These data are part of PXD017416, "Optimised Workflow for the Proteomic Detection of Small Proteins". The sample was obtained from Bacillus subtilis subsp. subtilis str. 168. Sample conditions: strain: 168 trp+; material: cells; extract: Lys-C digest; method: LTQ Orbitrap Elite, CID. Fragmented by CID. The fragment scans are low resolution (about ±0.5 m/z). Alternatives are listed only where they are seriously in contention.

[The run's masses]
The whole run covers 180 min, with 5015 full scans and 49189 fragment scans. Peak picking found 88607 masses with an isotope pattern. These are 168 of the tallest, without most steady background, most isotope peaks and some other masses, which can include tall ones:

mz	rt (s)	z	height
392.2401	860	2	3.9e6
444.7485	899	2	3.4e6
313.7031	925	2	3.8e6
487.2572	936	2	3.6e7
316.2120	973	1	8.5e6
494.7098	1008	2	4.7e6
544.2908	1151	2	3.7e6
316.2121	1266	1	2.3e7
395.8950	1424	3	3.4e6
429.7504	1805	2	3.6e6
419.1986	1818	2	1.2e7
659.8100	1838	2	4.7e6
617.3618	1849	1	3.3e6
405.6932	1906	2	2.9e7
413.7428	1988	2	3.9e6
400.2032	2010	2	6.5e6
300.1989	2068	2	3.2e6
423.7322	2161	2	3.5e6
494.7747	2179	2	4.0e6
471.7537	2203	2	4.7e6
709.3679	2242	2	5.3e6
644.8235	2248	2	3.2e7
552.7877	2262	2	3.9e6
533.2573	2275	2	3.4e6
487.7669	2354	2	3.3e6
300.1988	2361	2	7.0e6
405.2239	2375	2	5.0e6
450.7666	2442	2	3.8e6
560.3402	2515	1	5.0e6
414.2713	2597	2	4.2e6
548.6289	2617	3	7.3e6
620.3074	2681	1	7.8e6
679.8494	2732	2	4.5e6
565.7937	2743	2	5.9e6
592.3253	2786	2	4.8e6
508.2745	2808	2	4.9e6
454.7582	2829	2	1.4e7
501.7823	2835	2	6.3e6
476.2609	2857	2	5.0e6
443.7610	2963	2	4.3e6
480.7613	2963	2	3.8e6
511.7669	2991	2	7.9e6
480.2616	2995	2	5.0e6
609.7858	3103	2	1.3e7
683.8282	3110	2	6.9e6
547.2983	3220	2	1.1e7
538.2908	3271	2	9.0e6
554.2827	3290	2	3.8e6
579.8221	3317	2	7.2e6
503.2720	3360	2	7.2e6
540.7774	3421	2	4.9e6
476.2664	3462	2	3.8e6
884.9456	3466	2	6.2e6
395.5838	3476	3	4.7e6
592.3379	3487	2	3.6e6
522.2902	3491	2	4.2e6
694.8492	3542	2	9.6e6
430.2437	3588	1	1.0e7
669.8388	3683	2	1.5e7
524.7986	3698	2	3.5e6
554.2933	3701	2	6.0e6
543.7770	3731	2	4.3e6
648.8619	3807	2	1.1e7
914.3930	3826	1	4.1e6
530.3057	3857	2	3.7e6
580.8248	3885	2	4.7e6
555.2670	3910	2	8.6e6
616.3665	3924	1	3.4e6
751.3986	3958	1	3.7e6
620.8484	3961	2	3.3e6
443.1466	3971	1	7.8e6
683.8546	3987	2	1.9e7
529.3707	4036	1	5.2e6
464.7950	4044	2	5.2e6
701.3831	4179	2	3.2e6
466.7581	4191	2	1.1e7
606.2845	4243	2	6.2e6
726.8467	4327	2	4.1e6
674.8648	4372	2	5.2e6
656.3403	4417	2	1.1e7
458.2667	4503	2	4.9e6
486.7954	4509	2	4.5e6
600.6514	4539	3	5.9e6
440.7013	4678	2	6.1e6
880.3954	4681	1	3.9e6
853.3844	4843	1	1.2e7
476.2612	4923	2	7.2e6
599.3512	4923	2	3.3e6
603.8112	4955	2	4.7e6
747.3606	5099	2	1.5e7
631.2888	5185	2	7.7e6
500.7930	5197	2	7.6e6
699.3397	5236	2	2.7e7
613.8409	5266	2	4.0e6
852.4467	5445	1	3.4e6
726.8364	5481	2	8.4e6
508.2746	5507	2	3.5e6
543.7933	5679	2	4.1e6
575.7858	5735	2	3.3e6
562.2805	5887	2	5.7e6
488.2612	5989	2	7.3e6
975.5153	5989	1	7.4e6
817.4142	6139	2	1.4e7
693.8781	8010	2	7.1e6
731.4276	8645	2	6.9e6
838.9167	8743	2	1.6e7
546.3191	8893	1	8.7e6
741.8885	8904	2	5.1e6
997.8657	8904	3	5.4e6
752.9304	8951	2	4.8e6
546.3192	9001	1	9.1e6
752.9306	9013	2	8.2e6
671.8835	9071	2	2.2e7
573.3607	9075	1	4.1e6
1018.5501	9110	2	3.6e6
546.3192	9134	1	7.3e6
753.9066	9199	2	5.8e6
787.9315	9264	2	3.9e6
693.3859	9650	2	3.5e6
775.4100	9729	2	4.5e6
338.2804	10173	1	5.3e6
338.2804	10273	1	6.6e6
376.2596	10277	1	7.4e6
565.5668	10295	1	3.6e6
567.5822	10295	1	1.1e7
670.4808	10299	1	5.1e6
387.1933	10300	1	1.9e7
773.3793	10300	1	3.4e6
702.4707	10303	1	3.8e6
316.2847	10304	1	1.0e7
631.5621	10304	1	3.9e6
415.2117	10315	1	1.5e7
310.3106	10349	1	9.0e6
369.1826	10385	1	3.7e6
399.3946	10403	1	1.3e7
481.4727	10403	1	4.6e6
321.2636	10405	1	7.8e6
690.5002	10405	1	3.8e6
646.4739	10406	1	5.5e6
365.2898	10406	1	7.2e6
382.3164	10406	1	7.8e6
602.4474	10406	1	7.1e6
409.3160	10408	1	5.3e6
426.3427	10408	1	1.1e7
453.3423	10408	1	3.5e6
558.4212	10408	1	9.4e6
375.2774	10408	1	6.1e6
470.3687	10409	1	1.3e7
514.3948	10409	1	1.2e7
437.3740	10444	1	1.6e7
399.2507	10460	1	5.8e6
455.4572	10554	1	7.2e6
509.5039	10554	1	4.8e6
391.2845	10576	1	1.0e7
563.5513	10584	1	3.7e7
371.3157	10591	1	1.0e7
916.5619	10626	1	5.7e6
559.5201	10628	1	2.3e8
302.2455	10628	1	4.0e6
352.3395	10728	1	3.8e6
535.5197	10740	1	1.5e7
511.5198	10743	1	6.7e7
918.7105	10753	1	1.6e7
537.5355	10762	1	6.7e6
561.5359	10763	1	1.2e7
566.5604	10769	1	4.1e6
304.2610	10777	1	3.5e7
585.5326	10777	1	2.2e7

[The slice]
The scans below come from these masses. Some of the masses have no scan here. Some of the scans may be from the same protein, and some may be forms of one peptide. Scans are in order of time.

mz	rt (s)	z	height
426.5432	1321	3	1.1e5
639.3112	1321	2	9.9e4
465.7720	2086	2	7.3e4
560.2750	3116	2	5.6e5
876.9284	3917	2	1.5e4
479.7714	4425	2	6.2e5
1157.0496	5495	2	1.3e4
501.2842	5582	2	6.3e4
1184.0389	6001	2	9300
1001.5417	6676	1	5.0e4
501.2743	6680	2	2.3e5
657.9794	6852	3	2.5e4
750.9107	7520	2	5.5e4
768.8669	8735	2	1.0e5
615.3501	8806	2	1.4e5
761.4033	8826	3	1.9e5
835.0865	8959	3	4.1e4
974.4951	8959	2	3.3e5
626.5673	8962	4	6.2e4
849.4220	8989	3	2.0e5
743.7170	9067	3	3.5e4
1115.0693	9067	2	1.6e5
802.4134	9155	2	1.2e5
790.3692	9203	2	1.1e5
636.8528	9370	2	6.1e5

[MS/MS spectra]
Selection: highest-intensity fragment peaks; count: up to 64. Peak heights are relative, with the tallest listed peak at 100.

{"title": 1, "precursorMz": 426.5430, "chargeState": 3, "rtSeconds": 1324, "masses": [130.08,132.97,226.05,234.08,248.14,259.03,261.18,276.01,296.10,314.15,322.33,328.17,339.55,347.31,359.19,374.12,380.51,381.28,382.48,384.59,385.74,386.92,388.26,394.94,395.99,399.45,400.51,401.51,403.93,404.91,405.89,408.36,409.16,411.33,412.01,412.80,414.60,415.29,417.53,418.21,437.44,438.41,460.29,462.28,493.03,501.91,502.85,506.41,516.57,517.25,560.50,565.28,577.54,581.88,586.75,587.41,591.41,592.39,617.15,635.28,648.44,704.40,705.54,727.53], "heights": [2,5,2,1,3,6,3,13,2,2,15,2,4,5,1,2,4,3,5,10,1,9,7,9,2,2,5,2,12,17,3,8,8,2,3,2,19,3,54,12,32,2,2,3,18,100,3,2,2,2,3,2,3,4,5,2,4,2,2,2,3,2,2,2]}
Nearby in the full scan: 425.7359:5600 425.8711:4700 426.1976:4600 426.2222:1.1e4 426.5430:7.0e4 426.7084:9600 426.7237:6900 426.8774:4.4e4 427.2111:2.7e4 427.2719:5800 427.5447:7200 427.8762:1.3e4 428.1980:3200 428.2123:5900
Top hit: DC[Carbamidomethyl]ETEQRIVK
Confidence in the match: 0.99
Ion assignments:
248.14	a2
276.01	b2
322.33	y5++
386.92	y6++
404.91	b3
405.89	b3 13C
437.44	y7++
493.03	y8-H2O++
501.91	y8++
581.88	y9++

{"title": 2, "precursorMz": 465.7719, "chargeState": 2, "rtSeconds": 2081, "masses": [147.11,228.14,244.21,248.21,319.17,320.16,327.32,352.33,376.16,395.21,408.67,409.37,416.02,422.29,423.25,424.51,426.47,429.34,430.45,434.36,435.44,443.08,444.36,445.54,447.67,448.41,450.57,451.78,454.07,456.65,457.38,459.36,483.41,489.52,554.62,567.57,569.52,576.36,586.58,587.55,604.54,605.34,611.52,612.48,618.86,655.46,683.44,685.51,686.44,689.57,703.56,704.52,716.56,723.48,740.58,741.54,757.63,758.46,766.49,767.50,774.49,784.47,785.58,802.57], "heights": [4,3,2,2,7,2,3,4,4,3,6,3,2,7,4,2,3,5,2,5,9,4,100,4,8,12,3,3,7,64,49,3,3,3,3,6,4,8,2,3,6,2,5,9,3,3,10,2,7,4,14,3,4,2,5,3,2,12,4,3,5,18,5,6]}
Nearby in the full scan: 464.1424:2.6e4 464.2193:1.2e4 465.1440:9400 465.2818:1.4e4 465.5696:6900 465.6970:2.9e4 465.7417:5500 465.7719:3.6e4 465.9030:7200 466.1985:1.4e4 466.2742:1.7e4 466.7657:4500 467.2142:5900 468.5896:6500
Top hit: [Carbamyl]-ALVREATK
Confidence in the match: 0.85
Lower-ranked matches: none of these (confidence 0.15)
Ion assignments:
147.11	y1
228.14	b2
248.21	y2
319.17	y3
327.32	b3
448.41	y4
456.65	precursor-H2O++
483.41	b4
604.54	y5
605.34	y5 13C
612.48	b5
683.44	b6
685.51	y6-H2O
703.56	y6
704.52	y6 13C
766.49	b7-H2O
784.47	b7
785.58	b7 13C

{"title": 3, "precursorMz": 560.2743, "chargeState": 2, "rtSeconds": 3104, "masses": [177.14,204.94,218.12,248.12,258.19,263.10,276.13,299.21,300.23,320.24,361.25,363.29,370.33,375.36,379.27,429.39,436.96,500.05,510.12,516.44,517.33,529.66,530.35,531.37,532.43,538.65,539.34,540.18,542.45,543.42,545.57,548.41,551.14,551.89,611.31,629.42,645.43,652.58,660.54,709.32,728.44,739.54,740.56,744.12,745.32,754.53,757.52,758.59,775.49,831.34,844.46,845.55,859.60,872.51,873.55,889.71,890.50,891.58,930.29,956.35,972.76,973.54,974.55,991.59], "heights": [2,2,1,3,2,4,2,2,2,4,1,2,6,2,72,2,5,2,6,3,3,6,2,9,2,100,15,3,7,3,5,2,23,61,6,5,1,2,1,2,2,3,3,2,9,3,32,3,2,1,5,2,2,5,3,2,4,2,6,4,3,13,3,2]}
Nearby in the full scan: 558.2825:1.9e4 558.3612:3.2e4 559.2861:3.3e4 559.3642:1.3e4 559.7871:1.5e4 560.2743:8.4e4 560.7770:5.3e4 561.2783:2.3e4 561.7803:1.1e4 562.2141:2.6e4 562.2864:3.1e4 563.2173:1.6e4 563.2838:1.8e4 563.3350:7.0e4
Top hit: [Carbamyl]-GFDPERVEK
Confidence in the match: 0.90
Ion assignments:
248.12	b2
363.29	b3
379.27	y6++
436.96	y7++
531.37	y4
532.43	y4 13C
551.14	precursor-H2O++
739.54	y6-H2O
745.32	b6
757.52	y6
758.59	y6 13C
844.46	b7
845.55	b7 13C
872.51	y7
873.55	y7 13C
973.54	b8
974.55	b8 13C

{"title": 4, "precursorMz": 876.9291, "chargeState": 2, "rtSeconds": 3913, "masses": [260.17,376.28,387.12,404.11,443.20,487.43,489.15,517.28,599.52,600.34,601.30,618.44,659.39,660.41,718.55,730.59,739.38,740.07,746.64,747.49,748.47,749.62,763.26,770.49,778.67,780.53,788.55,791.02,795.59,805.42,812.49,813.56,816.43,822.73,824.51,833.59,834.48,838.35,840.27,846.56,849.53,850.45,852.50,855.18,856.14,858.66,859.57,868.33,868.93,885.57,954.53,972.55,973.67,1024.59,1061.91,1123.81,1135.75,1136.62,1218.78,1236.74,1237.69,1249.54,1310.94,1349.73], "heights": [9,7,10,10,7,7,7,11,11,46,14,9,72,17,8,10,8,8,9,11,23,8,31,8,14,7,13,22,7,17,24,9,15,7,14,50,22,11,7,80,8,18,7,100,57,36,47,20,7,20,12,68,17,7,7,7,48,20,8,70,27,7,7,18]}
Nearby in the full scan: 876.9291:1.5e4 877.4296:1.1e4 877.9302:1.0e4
Top hit: [Carbamyl]-TMQLTYSPEPGETKK
Confidence in the match: 0.40
Lower-ranked matches: [Carbamyl]-TMQITYSPEPGETKK (confidence 0.40); none of these (confidence 0.20)
Ion assignments, assuming the first:
387.12	b3-NH3
404.11	b3
443.20	y8++
489.15	a4
517.28	b4
600.34	b5-H2O
618.44	b5
659.39	y6
660.41	y6 13C
730.59	y13-H2O++
739.38	y13++
763.26	b6-H2O
770.49	y7-H2O
788.55	y7
850.45	b7-H2O
885.57	y8
954.53	y9-H2O
972.55	y9
973.67	y9 13C
1135.75	y10
1136.62	y10 13C
1236.74	y11
1237.69	y11 13C
1349.73	y12

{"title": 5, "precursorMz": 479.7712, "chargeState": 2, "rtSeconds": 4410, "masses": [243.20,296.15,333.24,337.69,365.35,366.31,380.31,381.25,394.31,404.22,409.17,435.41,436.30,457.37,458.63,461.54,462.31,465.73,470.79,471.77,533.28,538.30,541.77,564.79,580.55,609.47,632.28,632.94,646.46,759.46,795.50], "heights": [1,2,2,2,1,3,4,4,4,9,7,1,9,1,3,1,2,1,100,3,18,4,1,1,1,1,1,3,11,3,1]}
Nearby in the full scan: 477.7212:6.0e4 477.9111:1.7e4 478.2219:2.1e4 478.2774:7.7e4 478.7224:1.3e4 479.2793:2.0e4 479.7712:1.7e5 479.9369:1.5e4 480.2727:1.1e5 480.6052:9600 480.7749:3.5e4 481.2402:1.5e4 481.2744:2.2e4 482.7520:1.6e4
Top hit: QALLEAWK
Confidence in the match: 0.99
Ion assignments:
333.24	y2
380.31	y6++
404.22	y3
409.17	b4-NH3
470.79	precursor-H2O++
533.28	y4
538.30	b5-NH3
646.46	y5
759.46	y6

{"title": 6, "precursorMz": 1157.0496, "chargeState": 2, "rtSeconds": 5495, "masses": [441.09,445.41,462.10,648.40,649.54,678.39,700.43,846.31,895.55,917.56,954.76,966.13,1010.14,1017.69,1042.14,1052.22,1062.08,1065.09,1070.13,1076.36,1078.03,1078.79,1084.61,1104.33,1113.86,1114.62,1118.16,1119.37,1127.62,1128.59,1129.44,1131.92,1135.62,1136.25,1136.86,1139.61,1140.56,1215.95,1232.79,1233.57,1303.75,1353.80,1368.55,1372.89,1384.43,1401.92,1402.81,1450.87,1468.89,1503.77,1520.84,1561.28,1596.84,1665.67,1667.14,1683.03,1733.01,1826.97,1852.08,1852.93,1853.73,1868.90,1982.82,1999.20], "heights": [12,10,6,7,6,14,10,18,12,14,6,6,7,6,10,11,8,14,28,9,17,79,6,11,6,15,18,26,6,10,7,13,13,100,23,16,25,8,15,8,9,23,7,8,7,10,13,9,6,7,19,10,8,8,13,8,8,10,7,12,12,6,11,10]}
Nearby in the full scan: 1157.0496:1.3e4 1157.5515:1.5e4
Top hit: [Carbamyl]-DRPAVTYNGQSWTYGELNAK
Confidence in the match: 0.35
Lower-ranked matches: none of these (confidence 0.65)
Ion assignments:
445.41	y4
846.31	b7
895.55	y8
1017.69	b9
1078.03	y19++
1127.62	b10-H2O
1128.59	b10-NH3
1129.44	b10-NH3 13C
1232.79	b11
1353.80	y12
1683.03	b14
1852.08	b16-NH3
1868.90	b16
1999.20	y18

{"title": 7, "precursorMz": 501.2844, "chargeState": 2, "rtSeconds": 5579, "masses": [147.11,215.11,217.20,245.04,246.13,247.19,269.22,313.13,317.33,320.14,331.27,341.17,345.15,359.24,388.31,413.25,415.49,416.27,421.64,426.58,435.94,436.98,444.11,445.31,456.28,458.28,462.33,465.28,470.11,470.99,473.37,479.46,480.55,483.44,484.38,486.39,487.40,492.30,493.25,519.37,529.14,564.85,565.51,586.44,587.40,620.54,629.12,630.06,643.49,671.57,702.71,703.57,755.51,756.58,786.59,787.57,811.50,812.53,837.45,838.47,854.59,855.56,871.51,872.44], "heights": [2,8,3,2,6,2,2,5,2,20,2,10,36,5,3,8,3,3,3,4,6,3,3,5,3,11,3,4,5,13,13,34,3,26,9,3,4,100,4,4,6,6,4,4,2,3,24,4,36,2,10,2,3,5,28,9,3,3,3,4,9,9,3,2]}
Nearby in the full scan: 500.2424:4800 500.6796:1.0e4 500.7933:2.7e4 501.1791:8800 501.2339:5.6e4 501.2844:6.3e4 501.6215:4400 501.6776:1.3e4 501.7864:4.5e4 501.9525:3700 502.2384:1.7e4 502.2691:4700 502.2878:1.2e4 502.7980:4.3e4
Top hit: [Carbamyl]-DSIGINIVK
Confidence in the match: 0.80
Lower-ranked matches: none of these (confidence 0.20)
Ion assignments:
147.11	y1
331.27	a3
341.17	b3-H2O
473.37	y4
492.30	precursor-H2O++
586.44	y5
643.49	y6
837.45	b8-H2O
838.47	b8-NH3
855.56	b8

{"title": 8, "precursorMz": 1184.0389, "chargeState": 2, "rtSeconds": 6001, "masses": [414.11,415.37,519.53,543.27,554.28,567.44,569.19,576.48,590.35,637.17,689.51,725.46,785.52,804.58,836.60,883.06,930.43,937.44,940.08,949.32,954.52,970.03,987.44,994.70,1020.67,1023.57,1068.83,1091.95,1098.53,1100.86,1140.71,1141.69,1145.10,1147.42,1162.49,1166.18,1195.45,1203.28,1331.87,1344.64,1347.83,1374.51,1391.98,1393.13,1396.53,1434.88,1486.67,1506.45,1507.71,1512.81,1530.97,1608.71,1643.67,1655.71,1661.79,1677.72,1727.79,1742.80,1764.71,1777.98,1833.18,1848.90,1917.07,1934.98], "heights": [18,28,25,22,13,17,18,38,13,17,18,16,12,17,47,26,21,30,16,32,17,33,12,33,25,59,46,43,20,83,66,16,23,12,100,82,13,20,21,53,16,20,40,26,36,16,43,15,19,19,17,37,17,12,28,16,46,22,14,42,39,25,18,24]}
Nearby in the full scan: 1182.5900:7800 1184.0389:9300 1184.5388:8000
Top hit: NVNSGLSSTYDEYTFVADQEK
Confidence in the match: 0.99
Ion assignments:
415.37	b4
519.53	y4
567.44	b6-H2O
590.35	y5
689.51	y6
836.60	y7
883.06	y15-H2O++
937.44	y8
1020.67	y18++
1023.57	b10
1100.86	y9
1344.64	y11
1507.71	y12
1608.71	y13
1661.79	b15-NH3
1777.98	b16
1848.90	b17
1934.98	y17-H2O

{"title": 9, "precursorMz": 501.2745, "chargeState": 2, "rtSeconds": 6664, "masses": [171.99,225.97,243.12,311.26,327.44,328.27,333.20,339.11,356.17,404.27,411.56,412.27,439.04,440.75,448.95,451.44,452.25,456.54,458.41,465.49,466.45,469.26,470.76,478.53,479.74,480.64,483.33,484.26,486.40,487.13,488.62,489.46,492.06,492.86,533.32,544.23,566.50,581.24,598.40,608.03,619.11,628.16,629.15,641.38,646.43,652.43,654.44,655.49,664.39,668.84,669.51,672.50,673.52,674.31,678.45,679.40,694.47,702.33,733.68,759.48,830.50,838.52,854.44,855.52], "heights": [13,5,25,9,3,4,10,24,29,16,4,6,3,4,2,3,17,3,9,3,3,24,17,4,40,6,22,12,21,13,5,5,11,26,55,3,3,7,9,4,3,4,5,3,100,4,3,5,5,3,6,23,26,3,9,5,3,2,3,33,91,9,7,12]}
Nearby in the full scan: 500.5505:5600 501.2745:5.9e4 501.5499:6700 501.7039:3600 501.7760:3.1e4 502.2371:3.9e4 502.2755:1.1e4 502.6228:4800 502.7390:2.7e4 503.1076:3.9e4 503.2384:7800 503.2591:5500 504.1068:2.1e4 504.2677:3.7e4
Compared with scan 5, the neutral mass is about 43.01 Da heavier. Shared peaks include scan 5's y2, y3, y4, y5 and y6.
Top hit: [Carbamyl]-QALLEAWK
Confidence in the match: 0.85
Lower-ranked matches: none of these (confidence 0.15)
Ion assignments:
171.99	b1
243.12	b2
328.27	a3
333.20	y2
339.11	b3-NH3
356.17	b3
404.27	y3
452.25	b4-NH3
469.26	b4
533.32	y4
581.24	b5-NH3
598.40	b5
641.38	a6
646.43	y5
652.43	b6-NH3
669.51	b6
759.48	y6
830.50	y7
838.52	b7-NH3
855.52	b7

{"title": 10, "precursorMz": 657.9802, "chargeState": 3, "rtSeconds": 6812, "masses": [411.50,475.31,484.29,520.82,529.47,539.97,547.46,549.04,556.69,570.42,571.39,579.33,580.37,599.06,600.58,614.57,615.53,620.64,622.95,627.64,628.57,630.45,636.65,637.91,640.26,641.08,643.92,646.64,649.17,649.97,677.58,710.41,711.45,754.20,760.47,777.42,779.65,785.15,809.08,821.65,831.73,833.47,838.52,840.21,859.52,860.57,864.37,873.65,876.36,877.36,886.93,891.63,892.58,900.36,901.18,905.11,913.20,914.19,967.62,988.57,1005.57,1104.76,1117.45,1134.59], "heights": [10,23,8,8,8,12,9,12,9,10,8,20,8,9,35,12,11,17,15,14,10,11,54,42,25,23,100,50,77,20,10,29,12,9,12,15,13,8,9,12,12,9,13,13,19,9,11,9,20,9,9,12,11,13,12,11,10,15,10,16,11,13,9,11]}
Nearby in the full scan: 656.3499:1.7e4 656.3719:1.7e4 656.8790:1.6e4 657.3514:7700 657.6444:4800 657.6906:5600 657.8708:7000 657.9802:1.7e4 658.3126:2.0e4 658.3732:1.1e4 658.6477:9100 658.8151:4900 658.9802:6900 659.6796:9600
Top hit: [Carbamyl]-EFERATVEEQMERFK
Confidence in the match: 0.85
Lower-ranked matches: none of these (confidence 0.15)
Ion assignments:
484.29	y7++
549.04	y8++
579.33	y4
580.37	y4 13C
600.58	y14+++
649.17	y10++
710.41	y5
711.45	y5 13C
777.42	b6
838.52	y6
840.21	b13++
876.36	b7
877.36	b7 13C
1005.57	b8
1134.59	b9

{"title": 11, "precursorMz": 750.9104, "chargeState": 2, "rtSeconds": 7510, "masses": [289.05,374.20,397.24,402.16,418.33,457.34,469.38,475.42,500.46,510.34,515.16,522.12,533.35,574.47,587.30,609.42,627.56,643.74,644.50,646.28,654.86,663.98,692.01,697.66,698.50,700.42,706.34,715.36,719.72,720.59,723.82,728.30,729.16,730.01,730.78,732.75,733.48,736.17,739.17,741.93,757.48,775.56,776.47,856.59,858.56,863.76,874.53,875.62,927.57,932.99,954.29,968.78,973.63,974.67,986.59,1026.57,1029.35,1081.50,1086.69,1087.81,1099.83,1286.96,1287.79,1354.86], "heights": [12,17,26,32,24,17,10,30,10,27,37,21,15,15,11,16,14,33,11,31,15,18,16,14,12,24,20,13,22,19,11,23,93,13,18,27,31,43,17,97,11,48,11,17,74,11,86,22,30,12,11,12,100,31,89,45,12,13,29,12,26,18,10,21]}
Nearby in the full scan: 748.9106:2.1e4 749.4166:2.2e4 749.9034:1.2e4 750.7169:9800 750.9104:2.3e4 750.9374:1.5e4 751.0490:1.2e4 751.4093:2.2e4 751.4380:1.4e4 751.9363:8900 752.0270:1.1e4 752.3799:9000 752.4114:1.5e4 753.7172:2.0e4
Top hit: [Carbamyl]-MNIIQGNLVGTGLK
Confidence in the match: 0.90
Ion assignments:
289.05	b2
374.20	a3
402.16	b3
418.33	y4
457.34	y5-H2O
475.42	y5
574.47	y6
663.98	y13++
700.42	b6
741.93	precursor-H2O++
858.56	y9
927.57	b8
986.59	y10
1026.57	b9
1099.83	y11
1354.86	b13

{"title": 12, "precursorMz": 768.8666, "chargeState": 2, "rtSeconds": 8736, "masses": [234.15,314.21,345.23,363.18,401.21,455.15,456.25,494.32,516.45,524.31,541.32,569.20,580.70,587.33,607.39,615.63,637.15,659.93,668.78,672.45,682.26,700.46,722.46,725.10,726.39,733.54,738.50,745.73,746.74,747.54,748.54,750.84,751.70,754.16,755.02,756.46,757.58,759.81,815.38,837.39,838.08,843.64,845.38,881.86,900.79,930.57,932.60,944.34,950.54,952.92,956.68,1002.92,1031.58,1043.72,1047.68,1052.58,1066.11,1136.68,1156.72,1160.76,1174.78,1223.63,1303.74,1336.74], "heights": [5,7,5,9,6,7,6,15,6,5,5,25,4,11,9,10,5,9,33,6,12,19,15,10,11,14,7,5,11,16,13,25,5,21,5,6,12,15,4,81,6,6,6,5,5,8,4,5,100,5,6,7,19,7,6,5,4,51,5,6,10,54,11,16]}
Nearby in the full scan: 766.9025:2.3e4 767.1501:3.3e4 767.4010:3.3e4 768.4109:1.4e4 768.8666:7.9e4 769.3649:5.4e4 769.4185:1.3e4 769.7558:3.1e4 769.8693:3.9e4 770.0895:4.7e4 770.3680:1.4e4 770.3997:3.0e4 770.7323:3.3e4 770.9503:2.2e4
Top hit: AELSWLDDLMESK
Confidence in the match: 0.99
Ion assignments:
234.15	y2
314.21	b3
345.23	y3-H2O
363.18	y3
401.21	b4
494.32	y4
569.20	y9++ or b5-H2O
587.33	b5
607.39	y5
659.93	y11-H2O++
668.78	y11++
672.45	a6
700.46	b6
722.46	y6
733.54	y12++
759.81	precursor-H2O++
815.38	b7
837.39	y7
930.57	b8
932.60	y8-H2O
950.54	y8
1043.72	b9
1136.68	y9
1156.72	b10-H2O
1174.78	b10
1223.63	y10
1303.74	b11
1336.74	y11

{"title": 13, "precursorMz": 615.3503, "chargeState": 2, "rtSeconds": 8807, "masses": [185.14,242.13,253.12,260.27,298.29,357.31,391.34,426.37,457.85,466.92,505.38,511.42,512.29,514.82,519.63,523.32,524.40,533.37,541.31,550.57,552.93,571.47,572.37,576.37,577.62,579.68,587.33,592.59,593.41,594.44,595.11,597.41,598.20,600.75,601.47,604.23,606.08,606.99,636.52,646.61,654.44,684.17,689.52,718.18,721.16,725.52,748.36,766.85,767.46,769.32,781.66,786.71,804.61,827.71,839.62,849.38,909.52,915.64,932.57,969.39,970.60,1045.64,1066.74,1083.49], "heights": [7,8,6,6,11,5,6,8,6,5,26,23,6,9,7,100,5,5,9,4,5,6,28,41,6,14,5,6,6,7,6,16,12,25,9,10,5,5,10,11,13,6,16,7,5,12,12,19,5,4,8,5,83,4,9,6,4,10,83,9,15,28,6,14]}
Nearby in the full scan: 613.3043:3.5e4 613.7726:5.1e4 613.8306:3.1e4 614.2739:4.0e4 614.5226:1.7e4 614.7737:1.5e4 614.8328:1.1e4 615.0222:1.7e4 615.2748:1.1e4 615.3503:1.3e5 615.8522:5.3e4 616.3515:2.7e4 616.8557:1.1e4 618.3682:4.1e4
Top hit: ALIQDIANMLK
Confidence in the match: 0.99
Ion assignments:
185.14	b2
260.27	y2
298.29	b3
391.34	y3
426.37	b4
466.92	y8++
505.38	y4
523.32	y9++ or b5-H2O
541.31	b5
576.37	y5
636.52	b6-H2O
654.44	b6
689.52	y6
725.52	b7
804.61	y7
839.62	b8
932.57	y8
970.60	b9
1045.64	y9
1066.74	b10-NH3

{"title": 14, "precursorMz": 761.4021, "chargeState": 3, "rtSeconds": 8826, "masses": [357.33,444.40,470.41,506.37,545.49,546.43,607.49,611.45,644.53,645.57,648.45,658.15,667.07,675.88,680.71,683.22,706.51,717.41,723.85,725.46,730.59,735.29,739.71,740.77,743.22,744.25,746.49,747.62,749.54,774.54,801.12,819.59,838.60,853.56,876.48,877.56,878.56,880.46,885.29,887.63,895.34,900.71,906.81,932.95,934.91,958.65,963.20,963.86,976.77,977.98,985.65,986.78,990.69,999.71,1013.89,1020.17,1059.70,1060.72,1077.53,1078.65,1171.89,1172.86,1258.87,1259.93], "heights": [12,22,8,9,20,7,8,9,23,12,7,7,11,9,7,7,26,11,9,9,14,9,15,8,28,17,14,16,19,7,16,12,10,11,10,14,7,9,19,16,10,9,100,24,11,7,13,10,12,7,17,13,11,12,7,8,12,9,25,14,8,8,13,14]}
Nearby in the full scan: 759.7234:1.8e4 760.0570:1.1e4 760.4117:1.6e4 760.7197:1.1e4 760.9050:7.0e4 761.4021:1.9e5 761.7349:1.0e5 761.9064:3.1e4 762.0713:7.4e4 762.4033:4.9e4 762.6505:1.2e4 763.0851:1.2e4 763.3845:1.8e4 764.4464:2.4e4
Top hit: [Carbamyl]-AVADNPNQPLSSLLLVTETEK
Confidence in the match: 0.80
Lower-ranked matches: none of these (confidence 0.20)
Ion assignments:
506.37	y4
607.49	y5
611.45	b6
667.07	y12++ or b13-H2O++
675.88	b13++
706.51	y6 or y13-H2O++
725.46	b7
819.59	y7
838.60	b16++
853.56	b8
885.29	y16++
999.71	y18++
1059.70	b20-H2O++

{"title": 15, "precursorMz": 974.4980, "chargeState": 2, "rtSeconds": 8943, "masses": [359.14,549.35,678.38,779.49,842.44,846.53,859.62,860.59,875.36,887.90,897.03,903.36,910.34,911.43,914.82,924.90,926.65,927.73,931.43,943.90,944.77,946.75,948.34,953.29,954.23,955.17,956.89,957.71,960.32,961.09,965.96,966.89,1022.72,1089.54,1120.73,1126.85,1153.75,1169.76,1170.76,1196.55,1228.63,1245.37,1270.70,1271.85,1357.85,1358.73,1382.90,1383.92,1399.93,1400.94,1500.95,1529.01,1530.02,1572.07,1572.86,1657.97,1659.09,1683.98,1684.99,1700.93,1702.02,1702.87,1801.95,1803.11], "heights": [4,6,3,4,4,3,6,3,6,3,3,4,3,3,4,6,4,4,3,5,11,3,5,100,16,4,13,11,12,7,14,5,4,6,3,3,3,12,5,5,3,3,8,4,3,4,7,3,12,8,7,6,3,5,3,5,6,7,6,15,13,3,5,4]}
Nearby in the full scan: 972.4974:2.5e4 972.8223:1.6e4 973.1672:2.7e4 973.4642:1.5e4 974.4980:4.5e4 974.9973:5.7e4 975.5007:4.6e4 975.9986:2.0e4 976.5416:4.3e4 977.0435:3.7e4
Top hit: [Carbamyl]-GVGYGILRYFTETAETK
Confidence in the match: 0.85
Lower-ranked matches: none of these (confidence 0.15)
Ion assignments:
549.35	y5
678.38	y6
779.49	y7
846.53	y14++
859.62	b8
860.59	b8 13C
926.65	y8
965.96	precursor-H2O++
1022.72	b9
1089.54	y9
1169.76	b10
1170.76	b10 13C
1228.63	y10-NH3
1270.70	b11
1271.85	b11 13C
1358.73	y11
1382.90	b12-NH3
1383.92	b12-NH3 13C
1399.93	b12
1400.94	b12 13C
1500.95	b13
1529.01	y13
1530.02	y13 13C
1572.07	b14
1683.98	b15-NH3
1684.99	b15-NH3 13C
1700.93	b15
1702.02	b15 13C
1801.95	b16
1803.11	b16 13C

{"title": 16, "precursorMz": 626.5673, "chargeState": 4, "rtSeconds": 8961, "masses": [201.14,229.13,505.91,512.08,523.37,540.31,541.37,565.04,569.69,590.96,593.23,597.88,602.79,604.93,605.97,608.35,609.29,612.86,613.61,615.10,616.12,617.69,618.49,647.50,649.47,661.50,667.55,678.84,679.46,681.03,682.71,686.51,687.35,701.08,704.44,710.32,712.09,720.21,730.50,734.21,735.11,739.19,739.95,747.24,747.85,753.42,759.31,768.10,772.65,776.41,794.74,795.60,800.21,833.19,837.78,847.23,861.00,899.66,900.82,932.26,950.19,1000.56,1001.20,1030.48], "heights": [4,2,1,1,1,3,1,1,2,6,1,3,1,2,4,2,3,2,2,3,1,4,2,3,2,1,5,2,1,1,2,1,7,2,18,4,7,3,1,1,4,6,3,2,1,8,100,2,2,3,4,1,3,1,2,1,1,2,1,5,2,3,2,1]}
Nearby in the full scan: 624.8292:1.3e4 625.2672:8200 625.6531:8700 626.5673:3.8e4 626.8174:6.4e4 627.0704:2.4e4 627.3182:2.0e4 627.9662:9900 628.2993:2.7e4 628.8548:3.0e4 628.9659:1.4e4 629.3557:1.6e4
Top hit: DLFQHPTIEELTQYVERAEGK
Confidence in the match: 0.99
Ion assignments:
201.14	a2
229.13	b2
540.31	y9++
590.96	y10++
605.97	b10++
647.50	y11++
712.09	y12++
759.31	y19+++
776.41	y13++
932.26	y16++
1000.56	y17++

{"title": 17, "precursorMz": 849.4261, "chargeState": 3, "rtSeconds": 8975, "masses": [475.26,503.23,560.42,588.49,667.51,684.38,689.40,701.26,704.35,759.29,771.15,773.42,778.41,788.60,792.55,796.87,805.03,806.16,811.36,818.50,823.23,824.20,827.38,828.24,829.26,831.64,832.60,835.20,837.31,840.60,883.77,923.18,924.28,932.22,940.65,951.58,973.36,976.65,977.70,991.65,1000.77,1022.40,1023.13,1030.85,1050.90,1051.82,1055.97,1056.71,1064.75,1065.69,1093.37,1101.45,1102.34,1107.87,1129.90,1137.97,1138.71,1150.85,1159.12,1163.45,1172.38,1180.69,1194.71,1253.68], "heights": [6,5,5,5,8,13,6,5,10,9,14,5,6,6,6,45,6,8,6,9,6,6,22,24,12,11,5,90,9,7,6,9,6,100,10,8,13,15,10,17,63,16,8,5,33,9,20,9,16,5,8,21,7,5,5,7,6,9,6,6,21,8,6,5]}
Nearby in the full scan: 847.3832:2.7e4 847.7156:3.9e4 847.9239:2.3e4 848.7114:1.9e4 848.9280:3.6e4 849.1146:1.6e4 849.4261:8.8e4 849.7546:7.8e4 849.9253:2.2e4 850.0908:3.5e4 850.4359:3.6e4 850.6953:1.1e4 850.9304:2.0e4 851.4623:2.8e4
Relative to scan 16, the neutral mass is about 43.02 Da heavier. Recurring here: that scan's y16++, y17++ and y19+++.
Top hit: [Carbamyl]-DLFQHPTIEELTQYVERAEGK
Confidence in the match: 0.75
Lower-ranked matches: none of these (confidence 0.25)
Ion assignments:
560.42	y5
684.38	b5
689.40	y6
759.29	y19+++
788.60	y7
796.87	y20+++
923.18	y16-H2O++
932.22	y16++
951.58	y8
991.65	y17-H2O++
1000.77	y17++
1064.75	y18++
1172.38	b19++
1180.69	y10
1194.71	y20++
1253.68	b10

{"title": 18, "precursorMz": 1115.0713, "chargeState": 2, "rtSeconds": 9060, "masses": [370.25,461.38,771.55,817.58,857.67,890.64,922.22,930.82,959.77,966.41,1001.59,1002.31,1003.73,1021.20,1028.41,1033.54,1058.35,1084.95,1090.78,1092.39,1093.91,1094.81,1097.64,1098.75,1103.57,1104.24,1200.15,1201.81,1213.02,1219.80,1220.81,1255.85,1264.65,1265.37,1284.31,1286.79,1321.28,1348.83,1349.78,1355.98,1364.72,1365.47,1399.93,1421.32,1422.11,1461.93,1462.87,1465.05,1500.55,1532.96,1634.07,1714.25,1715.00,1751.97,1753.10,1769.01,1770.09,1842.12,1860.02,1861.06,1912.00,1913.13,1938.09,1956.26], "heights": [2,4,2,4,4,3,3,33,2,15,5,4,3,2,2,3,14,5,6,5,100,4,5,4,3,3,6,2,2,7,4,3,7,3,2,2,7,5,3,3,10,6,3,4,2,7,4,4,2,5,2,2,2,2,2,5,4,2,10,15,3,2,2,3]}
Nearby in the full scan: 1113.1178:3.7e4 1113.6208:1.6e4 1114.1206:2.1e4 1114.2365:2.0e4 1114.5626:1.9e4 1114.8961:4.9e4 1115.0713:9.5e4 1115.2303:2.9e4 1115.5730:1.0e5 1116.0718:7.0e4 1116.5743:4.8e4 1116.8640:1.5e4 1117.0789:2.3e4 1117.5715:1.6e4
Top hit: [Carbamyl]-ALAAPETALEESLC[Carbamidomethyl]RIWQK
Confidence in the match: 0.85
Lower-ranked matches: none of these (confidence 0.15)
Ion assignments:
370.25	b4
461.38	y3
817.58	y13++
890.64	y6
930.82	y15++
966.41	y16++
1001.59	y17++
1003.73	y7
1058.35	y18++
1090.78	y8
1201.81	y9-H2O
1219.80	y9
1220.81	y9 13C
1348.83	y10
1349.78	y10 13C
1461.93	y11
1462.87	y11 13C
1532.96	y12
1634.07	y13
1751.97	b16-NH3
1753.10	b16-NH3 13C
1769.01	b16
1770.09	b16 13C
1842.12	y15-H2O
1860.02	y15
1938.09	b17-NH3

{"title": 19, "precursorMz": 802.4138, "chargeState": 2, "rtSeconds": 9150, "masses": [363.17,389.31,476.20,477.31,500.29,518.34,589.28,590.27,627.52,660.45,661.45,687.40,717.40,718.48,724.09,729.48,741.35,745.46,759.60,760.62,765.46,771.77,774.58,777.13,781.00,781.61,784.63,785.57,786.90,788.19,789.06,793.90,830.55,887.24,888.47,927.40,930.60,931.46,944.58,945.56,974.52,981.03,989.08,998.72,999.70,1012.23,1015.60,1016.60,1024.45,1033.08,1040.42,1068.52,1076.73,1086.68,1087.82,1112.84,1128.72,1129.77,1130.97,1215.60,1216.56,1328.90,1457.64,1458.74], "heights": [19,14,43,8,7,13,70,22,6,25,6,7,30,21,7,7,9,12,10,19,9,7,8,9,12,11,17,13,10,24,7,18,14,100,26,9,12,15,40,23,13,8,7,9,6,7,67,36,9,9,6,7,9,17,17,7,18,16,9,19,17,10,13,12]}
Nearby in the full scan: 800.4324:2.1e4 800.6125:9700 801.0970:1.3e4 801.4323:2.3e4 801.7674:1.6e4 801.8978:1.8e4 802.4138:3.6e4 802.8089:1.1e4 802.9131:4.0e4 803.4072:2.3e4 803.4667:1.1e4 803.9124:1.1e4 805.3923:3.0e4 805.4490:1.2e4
Top hit: [Carbamyl]-GMMLIANIQAELEK
Confidence in the match: 0.90
Ion assignments:
363.17	b3
389.31	y3
476.20	b4
477.31	b4 13C
500.29	y4-H2O
518.34	y4
589.28	y5 or b5
660.45	b6
661.45	b6 13C
717.40	y6
830.55	y7
944.58	y8
945.56	y8 13C
1015.60	y9
1016.60	y9 13C
1068.52	b10-H2O
1086.68	b10
1128.72	y10
1129.77	y10 13C
1215.60	b11
1216.56	b11 13C
1457.64	b13
1458.74	b13 13C

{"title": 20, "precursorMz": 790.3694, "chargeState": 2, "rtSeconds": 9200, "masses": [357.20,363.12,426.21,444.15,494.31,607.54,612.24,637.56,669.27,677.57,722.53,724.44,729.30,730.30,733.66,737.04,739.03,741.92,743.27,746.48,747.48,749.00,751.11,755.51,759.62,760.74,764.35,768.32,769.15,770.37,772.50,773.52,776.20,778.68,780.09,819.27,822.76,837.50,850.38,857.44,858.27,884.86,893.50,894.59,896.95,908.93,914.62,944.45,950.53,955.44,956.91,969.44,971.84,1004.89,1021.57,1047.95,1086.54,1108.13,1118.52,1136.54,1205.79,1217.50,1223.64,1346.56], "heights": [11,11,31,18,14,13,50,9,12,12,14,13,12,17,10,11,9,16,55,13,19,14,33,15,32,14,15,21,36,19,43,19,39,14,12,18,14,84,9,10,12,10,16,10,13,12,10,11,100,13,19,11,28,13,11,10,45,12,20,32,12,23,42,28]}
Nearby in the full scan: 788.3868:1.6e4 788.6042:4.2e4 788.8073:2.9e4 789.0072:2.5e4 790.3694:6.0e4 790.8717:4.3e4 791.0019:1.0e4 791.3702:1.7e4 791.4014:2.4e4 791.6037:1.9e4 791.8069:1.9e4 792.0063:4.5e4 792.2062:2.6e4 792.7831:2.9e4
Against scan 12, the neutral mass is about 43.01 Da heavier. Recurring here: that scan's y4, y5, y6, y7, y8, y9, y10 and y12++. Moved by the same mass: scan 12's b3 to 357.20, b4 to 444.15, b6 to 743.27, b7 to 858.27, b9 to 1086.54.
Top hit: [Carbamyl]-AELSWLDDLMESK
Confidence in the match: 0.90
Ion assignments:
357.20	b3
363.12	y3
426.21	b4-H2O
444.15	b4
494.31	y4
607.54	y5
612.24	b5-H2O or y10++
722.53	y6
733.66	y12++
743.27	b6
837.50	y7
858.27	b7
950.53	y8
955.44	b8-H2O
1086.54	b9
1118.52	y9-H2O
1136.54	y9
1217.50	b10
1223.64	y10
1346.56	b11

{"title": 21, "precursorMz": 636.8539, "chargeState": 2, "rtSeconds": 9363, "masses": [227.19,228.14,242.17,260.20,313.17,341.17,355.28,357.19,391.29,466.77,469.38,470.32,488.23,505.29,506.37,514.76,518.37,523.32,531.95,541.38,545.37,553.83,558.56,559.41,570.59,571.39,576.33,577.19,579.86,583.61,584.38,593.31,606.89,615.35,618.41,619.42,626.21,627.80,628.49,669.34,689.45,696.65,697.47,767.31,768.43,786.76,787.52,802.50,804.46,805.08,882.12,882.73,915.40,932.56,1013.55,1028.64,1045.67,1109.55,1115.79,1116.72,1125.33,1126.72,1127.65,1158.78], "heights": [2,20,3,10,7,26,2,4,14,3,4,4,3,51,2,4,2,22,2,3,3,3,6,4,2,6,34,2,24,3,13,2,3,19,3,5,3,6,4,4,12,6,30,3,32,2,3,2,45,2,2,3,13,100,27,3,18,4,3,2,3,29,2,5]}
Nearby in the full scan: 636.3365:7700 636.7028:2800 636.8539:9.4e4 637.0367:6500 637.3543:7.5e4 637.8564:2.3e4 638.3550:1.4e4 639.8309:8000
Against scan 13, this peptide measures about 43.01 Da heavier. Shared peaks include scan 13's y3, y4, y5, y6, y7, y8, y8++ and y9. Shifted by that mass: scan 13's b2 to 228.14, b3 to 341.17, b4 to 469.38, b5 to 584.38, b6 to 697.47.
Top hit: [Carbamyl]-ALIQDIANMLK
Confidence in the match: 0.90
Ion assignments:
228.14	b2
242.17	y2-H2O
260.20	y2
313.17	a3
341.17	b3
391.29	y3
466.77	y8++
469.38	b4
488.23	y4-NH3
505.29	y4
506.37	y4 13C
523.32	y9++
576.33	y5
577.19	y5 13C
579.86	y10++
584.38	b5
689.45	y6
697.47	b6
768.43	b7
787.52	y7-NH3
804.46	y7
915.40	y8-NH3
932.56	y8
1013.55	b9
1028.64	y9-NH3
1045.67	y9
1109.55	b10-NH3
1126.72	b10
1127.65	b10 13C
1158.78	y10

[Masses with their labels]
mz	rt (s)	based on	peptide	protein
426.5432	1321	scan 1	DC[Carbamidomethyl]ETEQRIVK	srfAB
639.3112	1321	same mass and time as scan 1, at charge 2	DC[Carbamidomethyl]ETEQRIVK	srfAB
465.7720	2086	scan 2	[Carbamyl]-ALVREATK	swrC
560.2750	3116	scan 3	[Carbamyl]-GFDPERVEK	srfAB (or a close relative)
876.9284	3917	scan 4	[Carbamyl]-TMQLTYSPEPGETKK (only a guess)	swrC, if the peptide is right
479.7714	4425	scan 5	QALLEAWK	srfAB (or a close relative)
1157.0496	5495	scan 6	[Carbamyl]-DRPAVTYNGQSWTYGELNAK (only a guess)	srfAB (or a close relative), if the peptide is right
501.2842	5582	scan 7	[Carbamyl]-DSIGINIVK (uncertain)	swrC, if the peptide is right
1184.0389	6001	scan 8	NVNSGLSSTYDEYTFVADQEK	swrC
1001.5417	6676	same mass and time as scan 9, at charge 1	[Carbamyl]-QALLEAWK	srfAB (or a close relative)
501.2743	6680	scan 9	[Carbamyl]-QALLEAWK	srfAB (or a close relative)
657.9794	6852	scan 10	[Carbamyl]-EFERATVEEQMERFK	srfAB
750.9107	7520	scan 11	[Carbamyl]-MNIIQGNLVGTGLK	ribH
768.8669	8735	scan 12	AELSWLDDLMESK	ylbA
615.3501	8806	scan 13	ALIQDIANMLK	ylbA
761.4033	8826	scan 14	[Carbamyl]-AVADNPNQPLSSLLLVTETEK (uncertain)	srfAB, if the peptide is right
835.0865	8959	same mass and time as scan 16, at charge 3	DLFQHPTIEELTQYVERAEGK	srfAB (or a close relative)
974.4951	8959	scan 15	[Carbamyl]-GVGYGILRYFTETAETK	srfAB
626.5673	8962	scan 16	DLFQHPTIEELTQYVERAEGK	srfAB (or a close relative)
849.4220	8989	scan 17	[Carbamyl]-DLFQHPTIEELTQYVERAEGK (uncertain)	srfAB (or a close relative), if the peptide is right
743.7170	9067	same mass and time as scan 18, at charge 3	[Carbamyl]-ALAAPETALEESLC[Carbamidomethyl]RIWQK	srfAB
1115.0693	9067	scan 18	[Carbamyl]-ALAAPETALEESLC[Carbamidomethyl]RIWQK	srfAB
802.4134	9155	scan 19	[Carbamyl]-GMMLIANIQAELEK	srfAB
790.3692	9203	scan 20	[Carbamyl]-AELSWLDDLMESK	ylbA
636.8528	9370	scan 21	[Carbamyl]-ALIQDIANMLK	ylbA

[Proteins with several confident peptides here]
- Scans 1, 3, 5, 9, 10, 15, 16, 18 and 19: 8 peptides of Surfactin synthase subunit 2 (srfAB, Q04747). These scans cover residues 2002-2020, 2043-2056, 2524-2531, 3090-3110, 3152-3160, 3326-3335, 3443-3459 and 3524-3538 of its 3583 residues. 3 of the peptides could also come from a close relative. Scans 6, 14 and 17 may belong here too.
- Scans 2 and 8: 2 peptides of Swarming motility protein SwrC (swrC, O31501). These scans cover residues 457-464 and 724-744 of its 1052 residues. Scans 4 and 7 may belong here too.
- Scans 12, 13, 20 and 21: 2 peptides of Uncharacterized protein YlbA (ylbA, O34743). These scans cover residues 14-26 and 106-116 of its 120 residues.